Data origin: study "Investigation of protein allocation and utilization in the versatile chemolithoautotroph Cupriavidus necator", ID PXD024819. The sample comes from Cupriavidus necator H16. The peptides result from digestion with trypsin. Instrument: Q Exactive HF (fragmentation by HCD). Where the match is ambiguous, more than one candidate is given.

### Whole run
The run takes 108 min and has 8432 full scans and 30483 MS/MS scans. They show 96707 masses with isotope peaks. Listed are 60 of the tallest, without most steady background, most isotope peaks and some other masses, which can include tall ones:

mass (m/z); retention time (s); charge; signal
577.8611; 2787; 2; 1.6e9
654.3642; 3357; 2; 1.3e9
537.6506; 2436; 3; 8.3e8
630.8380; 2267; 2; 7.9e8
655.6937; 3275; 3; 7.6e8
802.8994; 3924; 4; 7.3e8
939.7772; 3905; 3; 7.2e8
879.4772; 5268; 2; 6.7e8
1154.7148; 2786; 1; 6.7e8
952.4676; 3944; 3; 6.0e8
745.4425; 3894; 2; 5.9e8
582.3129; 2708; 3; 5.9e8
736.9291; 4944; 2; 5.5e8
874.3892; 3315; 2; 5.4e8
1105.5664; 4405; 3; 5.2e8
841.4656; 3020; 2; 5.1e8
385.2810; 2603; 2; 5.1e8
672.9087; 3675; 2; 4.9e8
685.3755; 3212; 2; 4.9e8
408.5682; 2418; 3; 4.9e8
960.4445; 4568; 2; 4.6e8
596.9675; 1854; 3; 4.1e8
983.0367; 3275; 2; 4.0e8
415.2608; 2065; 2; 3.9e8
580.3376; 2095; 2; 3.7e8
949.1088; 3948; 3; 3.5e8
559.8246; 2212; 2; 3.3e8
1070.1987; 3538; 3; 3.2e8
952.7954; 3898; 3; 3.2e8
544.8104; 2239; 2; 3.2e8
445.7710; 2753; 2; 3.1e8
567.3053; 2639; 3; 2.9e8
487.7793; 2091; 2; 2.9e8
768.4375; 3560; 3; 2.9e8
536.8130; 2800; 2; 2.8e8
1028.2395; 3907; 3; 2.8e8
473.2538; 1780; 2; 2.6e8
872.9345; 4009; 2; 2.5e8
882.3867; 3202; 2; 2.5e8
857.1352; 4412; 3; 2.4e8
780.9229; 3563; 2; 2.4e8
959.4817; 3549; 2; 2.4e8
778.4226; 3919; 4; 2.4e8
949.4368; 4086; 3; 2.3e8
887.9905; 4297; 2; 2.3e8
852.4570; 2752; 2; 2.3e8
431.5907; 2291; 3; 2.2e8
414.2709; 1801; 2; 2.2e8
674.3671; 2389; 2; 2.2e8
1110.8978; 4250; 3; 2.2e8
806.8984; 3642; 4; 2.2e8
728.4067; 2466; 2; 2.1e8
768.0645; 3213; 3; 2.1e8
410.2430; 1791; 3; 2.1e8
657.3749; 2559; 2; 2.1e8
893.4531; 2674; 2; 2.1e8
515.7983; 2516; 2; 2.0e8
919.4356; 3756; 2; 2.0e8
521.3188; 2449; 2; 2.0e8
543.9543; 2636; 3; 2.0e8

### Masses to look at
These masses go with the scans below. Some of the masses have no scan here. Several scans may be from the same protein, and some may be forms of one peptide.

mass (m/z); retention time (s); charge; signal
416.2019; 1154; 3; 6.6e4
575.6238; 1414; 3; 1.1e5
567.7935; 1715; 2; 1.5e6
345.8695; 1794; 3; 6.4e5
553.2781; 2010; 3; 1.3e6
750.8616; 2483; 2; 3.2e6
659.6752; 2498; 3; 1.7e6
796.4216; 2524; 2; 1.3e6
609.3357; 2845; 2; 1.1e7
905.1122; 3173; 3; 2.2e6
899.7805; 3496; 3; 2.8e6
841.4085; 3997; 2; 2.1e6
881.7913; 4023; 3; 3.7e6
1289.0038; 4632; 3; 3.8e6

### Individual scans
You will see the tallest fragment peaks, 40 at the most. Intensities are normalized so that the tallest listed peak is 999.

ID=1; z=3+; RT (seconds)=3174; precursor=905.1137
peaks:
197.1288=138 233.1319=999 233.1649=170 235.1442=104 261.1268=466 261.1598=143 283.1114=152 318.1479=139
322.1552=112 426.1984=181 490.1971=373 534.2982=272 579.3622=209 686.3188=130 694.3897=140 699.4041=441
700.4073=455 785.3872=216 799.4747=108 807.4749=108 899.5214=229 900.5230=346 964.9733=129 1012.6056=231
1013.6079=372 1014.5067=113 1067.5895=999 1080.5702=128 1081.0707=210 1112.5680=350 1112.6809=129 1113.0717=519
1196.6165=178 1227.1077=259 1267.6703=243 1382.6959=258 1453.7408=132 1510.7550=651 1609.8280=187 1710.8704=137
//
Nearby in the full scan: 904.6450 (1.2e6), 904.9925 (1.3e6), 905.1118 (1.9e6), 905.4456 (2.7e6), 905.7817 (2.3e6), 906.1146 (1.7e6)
Peptide: M[Oxidation]LGGDPVVM[Oxidation]ATVGADAEPYLDYLRK
Conf.: 0.99
Ions assigned: y4 at 579.3622, y5 at 694.3897, y6 at 807.4749, y8 at 1067.5895, y8^2+ at 534.2982, y10 at 1267.6703, y11 at 1382.6959, y12 at 1453.7408, y13 at 1510.7550, y14 at 1609.8280, y15 at 1710.8704, y17^2+ at 964.9733, y18^2+ at 1014.5067, y20^2+ at 1112.5680, y23^2+ at 1227.1077, b2 at 261.1268, b3 at 318.1479, b5 at 490.1971, b7 at 686.3188, b8 at 785.3872, y20-CH4SO^2+ at 1080.5702, b2-CH4SO at 197.1288, b5-CH4SO at 426.1984, a2 at 233.1319, y20-CH4SO^2+ isotope at 1081.0707, y20^2+ isotope at 1113.0717

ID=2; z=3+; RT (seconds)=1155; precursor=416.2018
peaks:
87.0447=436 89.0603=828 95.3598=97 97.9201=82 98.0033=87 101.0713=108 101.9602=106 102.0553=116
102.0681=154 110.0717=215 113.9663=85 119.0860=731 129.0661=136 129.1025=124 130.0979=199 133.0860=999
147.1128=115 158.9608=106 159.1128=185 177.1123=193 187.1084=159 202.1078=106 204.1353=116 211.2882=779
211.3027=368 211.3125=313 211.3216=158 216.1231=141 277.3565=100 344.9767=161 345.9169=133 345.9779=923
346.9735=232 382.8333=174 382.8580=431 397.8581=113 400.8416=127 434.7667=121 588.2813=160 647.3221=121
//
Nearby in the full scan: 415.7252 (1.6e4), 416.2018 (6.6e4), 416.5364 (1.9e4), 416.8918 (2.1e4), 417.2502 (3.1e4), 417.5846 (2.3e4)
Peptide: AGQM[Oxidation]HIM[Oxidation]LEGK
Conf.: 0.90
Ions assigned: y1 at 147.1128, y2 at 204.1353, y10^2+ at 588.2813, b2 at 129.0661, y1-H2O at 129.1025, y2-NH3 at 187.1084, a2 at 101.0713, imm(E) at 102.0553, imm(H) at 110.0717

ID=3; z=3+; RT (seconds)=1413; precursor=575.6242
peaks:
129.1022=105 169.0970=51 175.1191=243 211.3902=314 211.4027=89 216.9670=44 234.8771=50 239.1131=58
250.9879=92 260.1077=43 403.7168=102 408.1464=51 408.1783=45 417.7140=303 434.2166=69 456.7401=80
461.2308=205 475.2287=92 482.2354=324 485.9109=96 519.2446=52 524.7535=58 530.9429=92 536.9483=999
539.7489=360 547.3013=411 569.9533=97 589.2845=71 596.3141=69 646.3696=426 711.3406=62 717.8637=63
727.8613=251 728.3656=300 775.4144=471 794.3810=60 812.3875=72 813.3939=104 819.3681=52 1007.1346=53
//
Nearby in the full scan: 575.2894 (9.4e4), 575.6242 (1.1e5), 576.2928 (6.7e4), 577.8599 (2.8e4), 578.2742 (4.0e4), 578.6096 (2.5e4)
Peptide: DPNRVETHEVLMQR with an M+1 precursor
Conf.: 0.99
Ions assigned: y1 at 175.1191, y3 at 434.2166, y4 at 547.3013, y5 at 646.3696, y6 at 775.4144, y7^2+ at 456.7401, y13^3+ at 536.9483, b6 at 711.3406, b7 at 812.3875, b8^2+ at 475.2287, b9^2+ at 539.7489, b10^2+ at 589.2845, b7-H2O at 794.3810, int(PNRVE) at 596.3141, b7 isotope at 813.3939

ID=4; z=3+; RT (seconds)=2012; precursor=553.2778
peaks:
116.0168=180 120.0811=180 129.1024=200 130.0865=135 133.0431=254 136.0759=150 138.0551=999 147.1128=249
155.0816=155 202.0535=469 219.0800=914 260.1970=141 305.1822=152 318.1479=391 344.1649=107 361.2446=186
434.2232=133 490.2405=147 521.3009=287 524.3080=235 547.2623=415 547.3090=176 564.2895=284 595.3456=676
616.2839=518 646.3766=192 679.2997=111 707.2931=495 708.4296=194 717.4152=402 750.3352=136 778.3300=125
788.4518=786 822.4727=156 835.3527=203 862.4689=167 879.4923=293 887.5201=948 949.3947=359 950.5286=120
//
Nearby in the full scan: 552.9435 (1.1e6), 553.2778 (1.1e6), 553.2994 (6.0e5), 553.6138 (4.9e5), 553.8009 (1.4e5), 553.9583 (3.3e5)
Peptide: REFGGC[Carbamidomethyl]AGNIAYTLK with an M+1 precursor
Conf.: 0.99
Ions assigned: y1 at 147.1128, y2 at 260.1970, y3 at 361.2446, y4 at 524.3080, y5 at 595.3456, y6 at 708.4296, y7 at 822.4727, y8 at 879.4923, y9 at 950.5286, b4 at 490.2405, b5 at 547.2623, b6 at 707.2931, b7 at 778.3300, b8 at 835.3527, b9 at 949.3947, y1-H2O at 129.1024, y1-NH3 at 130.0865, y8-NH3 at 862.4689, a6 at 679.2997, a7 at 750.3352, imm(F) at 120.0811, imm(C(cam)) at 133.0431, imm(Y) at 136.0759

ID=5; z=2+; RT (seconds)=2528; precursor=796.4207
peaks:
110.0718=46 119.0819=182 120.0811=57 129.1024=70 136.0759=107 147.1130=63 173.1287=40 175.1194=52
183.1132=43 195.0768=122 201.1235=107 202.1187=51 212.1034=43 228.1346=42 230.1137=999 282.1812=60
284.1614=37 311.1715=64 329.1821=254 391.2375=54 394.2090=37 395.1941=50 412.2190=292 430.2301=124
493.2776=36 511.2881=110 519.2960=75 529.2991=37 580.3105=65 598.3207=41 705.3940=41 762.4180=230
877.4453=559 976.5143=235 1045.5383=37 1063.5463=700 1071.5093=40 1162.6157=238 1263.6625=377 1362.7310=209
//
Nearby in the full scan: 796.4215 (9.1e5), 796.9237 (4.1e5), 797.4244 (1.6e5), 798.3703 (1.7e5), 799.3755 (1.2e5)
Peptide: GGLTTVEEKALGAM[Oxidation]AK
Conf.: 0.90
Ions assigned: y1 at 147.1130, y10 at 1063.5463, y11 at 1162.6157, y12 at 1263.6625, b3 at 228.1346, b4 at 329.1821, b5 at 430.2301, b6 at 529.2991, y1-H2O at 129.1024, y2-NH3 at 201.1235, y10-H2O at 1045.5383, b4-H2O at 311.1715, b5-H2O at 412.2190, b6-H2O at 511.2881

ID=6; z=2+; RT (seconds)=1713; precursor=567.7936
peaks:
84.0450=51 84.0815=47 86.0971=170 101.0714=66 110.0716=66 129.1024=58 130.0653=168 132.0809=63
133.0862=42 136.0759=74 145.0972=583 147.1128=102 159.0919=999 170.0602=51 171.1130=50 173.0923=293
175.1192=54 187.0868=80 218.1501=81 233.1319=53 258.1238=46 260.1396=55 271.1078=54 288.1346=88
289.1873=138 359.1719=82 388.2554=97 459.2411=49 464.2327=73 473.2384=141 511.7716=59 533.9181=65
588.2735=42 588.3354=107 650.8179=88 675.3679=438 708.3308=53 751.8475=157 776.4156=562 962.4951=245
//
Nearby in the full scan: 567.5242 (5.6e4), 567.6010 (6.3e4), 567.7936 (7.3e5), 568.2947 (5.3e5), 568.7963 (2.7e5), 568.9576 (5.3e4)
Peptide: TAWTSAEVAAK
Conf.: 0.99
Ions assigned: y1 at 147.1128, y2 at 218.1501, y3 at 289.1873, y4 at 388.2554, y6 at 588.3354, y7 at 675.3679, y8 at 776.4156, y9 at 962.4951, b2 at 173.0923, b3 at 359.1719, y1-H2O at 129.1024, y9-NH3^2+ at 473.2384, a2 at 145.0972, int(VA) at 171.1130, int(AW) at 258.1238, int(WT-CO) at 260.1396, int(WT) at 288.1346, imm(E-H2O) at 84.0450, imm(K-NH3) at 84.0815, imm(W) at 159.0919

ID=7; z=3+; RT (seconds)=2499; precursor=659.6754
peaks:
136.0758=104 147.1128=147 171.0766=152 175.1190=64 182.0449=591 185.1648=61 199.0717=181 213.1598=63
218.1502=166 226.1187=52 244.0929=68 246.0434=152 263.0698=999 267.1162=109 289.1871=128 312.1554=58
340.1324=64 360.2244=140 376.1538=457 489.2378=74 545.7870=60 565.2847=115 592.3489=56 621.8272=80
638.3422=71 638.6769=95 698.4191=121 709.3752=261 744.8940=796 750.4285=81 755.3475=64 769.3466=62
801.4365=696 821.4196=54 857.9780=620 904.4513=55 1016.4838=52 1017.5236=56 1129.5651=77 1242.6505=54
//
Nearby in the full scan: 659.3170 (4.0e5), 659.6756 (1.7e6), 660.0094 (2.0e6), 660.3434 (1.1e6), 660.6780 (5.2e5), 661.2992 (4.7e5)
Peptide: DM[Oxidation]LLAVGDRYEPQIAAAK
Conf.: 0.99
Ions assigned: y1 at 147.1128, y2 at 218.1502, y3 at 289.1871, y4 at 360.2244, y7 at 698.4191, y13^2+ at 709.3752, y14^2+ at 744.8940, y15^2+ at 801.4365, y16^2+ at 857.9780, b2 at 263.0698, b3 at 376.1538, b4 at 489.2378, b2-CH4SO at 199.0717, b3-CH4SO at 312.1554, prec-CH4SO^3+ at 638.3422, int(PQ) at 226.1187, imm(Y) at 136.0758, prec-CH4SO^3+ isotope at 638.6769

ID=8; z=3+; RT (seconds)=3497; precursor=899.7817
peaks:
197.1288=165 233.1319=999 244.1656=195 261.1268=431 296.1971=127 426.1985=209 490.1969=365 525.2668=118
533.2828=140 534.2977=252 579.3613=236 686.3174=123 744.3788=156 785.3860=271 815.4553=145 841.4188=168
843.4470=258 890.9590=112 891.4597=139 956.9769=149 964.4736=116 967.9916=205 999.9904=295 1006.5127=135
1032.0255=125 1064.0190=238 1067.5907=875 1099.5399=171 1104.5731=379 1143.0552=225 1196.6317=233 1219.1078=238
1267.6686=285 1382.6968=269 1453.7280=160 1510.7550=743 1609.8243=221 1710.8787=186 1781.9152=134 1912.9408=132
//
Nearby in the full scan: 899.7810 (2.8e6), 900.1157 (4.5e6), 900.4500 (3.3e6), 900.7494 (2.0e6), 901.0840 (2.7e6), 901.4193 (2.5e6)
Against scan 1, this peptide measures about 16.00 Da lighter. Recurring here: scan 1's y8, y8^2+, y10, y11, y12, y13, y14 and y15. Moved by the same mass, divided by the ion's charge: that scan's y17^2+ to 956.9769, y18^2+ to 1006.5127, y20^2+ to 1104.5731, y23^2+ to 1219.1078.
Peptide: M[Oxidation]LGGDPVVMATVGADAEPYLDYLRK
Conf.: 0.99
Ions assigned: y4 at 579.3613, y8 at 1067.5907, y8^2+ at 534.2977, y9 at 1196.6317, y10 at 1267.6686, y11 at 1382.6968, y12 at 1453.7280, y13 at 1510.7550, y14 at 1609.8243, y15 at 1710.8787, y16 at 1781.9152, y16^2+ at 891.4597, y17 at 1912.9408, y17^2+ at 956.9769, y18^2+ at 1006.5127, y20^2+ at 1104.5731, y23^2+ at 1219.1078, b2 at 261.1268, b5 at 490.1969, b7 at 686.3174, b8 at 785.3860, b2-CH4SO at 197.1288, b5-CH4SO at 426.1985, a2 at 233.1319, int(PVV) at 296.1971

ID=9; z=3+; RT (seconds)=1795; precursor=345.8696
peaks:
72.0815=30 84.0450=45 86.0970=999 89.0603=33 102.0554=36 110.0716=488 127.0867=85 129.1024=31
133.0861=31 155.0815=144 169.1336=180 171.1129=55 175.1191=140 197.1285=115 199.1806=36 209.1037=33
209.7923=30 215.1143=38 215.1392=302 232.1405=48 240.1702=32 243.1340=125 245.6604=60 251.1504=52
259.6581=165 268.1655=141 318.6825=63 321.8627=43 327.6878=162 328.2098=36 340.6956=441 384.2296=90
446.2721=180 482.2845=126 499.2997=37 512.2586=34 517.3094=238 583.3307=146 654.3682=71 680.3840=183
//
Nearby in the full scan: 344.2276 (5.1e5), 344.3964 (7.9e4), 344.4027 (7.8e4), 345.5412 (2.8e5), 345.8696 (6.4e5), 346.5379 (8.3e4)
Peptide: LEIPTGHIR
Conf.: 0.99
Ions assigned: y1 at 175.1191, y4 at 482.2845, y5 at 583.3307, y6 at 680.3840, y6^2+ at 340.6956, b2 at 243.1340, a2 at 215.1392, int(HI) at 251.1504, imm(E-H2O) at 84.0450, imm(L/I) at 86.0970, imm(E) at 102.0554, imm(H) at 110.0716

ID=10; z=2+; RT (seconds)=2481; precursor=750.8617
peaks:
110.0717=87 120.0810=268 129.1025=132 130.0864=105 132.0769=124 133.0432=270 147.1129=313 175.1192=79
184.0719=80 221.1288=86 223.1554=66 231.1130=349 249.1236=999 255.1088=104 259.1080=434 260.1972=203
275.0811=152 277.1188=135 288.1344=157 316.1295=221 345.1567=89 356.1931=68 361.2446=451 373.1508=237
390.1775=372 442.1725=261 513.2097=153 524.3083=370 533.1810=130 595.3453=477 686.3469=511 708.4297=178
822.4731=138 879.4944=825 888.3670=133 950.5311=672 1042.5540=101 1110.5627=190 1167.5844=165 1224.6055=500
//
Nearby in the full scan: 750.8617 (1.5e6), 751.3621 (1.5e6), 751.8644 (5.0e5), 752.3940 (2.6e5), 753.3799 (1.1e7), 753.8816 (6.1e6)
Peptide: EFGGC[Carbamidomethyl]AGNIAYTLK
Conf.: 0.99
Ions assigned: y1 at 147.1129, y2 at 260.1972, y3 at 361.2446, y4 at 524.3083, y5 at 595.3453, y6 at 708.4297, y7 at 822.4731, y8 at 879.4944, y9 at 950.5311, y10 at 1110.5627, y11 at 1167.5844, y12 at 1224.6055, y13^2+ at 686.3469, b2 at 277.1188, y1-H2O at 129.1025, y1-NH3 at 130.0864, b2-H2O at 259.1080, b3-H2O at 316.1295, b4-H2O at 373.1508, b5-H2O at 533.1810, b9-H2O at 888.3670, a2 at 249.1236, int(GGC[Carbamidomethyl]) at 275.0811, int(AGNI) at 356.1931, imm(F) at 120.0810, imm(C(cam)) at 133.0432

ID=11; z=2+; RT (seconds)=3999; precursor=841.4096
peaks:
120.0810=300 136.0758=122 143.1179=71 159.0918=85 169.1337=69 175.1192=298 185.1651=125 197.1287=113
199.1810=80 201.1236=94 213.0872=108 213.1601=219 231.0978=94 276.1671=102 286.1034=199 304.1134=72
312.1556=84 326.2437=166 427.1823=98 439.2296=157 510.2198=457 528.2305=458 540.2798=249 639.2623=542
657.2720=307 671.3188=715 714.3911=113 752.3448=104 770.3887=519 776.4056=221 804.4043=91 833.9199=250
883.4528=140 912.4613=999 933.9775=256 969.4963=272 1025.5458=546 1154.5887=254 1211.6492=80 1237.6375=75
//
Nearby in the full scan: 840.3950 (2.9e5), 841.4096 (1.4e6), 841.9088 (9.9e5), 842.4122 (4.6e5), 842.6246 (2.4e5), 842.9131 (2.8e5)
Peptide: [Gln->pyro-Glu]-QLSDTELAAVMTYTR
Conf.: 0.99
Ions assigned: y1 at 175.1192, y2 at 276.1671, y3 at 439.2296, y4 at 540.2798, y5 at 671.3188, y6 at 770.3887, y8 at 912.4613, y9 at 1025.5458, y10 at 1154.5887, b3 at 312.1556, b4 at 427.1823, b5 at 528.2305, b6 at 657.2720, b5-H2O at 510.2198, b6-H2O at 639.2623, b7-H2O at 752.3448, a2 at 197.1287, int(LS) at 201.1236, int(TE-H2O) at 213.0872, int(TE) at 231.0978, int(SDT-H2O) at 286.1034, int(SDT) at 304.1134, imm(Y) at 136.0758

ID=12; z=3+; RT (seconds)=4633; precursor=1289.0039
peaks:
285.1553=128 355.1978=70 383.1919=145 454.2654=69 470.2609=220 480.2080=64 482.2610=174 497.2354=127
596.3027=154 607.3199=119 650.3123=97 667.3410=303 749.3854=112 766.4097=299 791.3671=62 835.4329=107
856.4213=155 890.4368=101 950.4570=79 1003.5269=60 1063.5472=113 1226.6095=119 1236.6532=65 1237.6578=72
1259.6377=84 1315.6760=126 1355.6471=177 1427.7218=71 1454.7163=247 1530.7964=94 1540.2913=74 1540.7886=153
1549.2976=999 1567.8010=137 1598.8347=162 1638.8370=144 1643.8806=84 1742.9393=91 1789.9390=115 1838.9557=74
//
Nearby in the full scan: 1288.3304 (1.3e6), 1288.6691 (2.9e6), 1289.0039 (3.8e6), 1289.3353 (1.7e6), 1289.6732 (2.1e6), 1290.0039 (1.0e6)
Peptide: no peptide assigned

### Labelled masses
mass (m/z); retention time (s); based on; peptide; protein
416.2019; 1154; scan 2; AGQM[Oxidation]HIM[Oxidation]LEGK; ctaC
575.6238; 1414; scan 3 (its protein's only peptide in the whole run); DPNRVETHEVLMQR with an M+1 precursor; Ferredoxin (Q0KEQ2) (rests on one peptide)
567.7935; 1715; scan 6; TAWTSAEVAAK; Carbohydrate kinase family protein (Q0K6X0)
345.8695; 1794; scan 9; LEIPTGHIR; Carbohydrate kinase family protein (Q0K6X0)
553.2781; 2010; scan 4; REFGGC[Carbamidomethyl]AGNIAYTLK with an M+1 precursor; Carbohydrate kinase family protein (Q0K6X0)
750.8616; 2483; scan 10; EFGGC[Carbamidomethyl]AGNIAYTLK; Carbohydrate kinase family protein (Q0K6X0)
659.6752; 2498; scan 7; DM[Oxidation]LLAVGDRYEPQIAAAK; nuoI
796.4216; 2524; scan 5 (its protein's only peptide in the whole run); GGLTTVEEKALGAM[Oxidation]AK; D-Galactarate dehydratase (Q0KC73) (rests on one peptide)
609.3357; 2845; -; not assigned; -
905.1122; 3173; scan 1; M[Oxidation]LGGDPVVM[Oxidation]ATVGADAEPYLDYLRK; Carbohydrate kinase family protein (Q0K6X0)
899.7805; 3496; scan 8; M[Oxidation]LGGDPVVMATVGADAEPYLDYLRK; Carbohydrate kinase family protein (Q0K6X0)
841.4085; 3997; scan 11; [Gln->pyro-Glu]-QLSDTELAAVMTYTR; ctaC
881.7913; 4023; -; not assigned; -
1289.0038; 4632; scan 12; not assigned; -

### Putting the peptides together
- Scans 1, 4, 6, 8, 9 and 10: 5 peptides of Carbohydrate kinase family protein (H16_A3176, Q0K6X0). These scans cover residues 44-92 and 206-216 of its 315 residues.
- Scans 2 and 11: 2 peptides of Cytochrome c oxidase subunit 2 (ctaC, Q0KES8). These scans cover residues 329-339 and 347-361 of its 420 residues.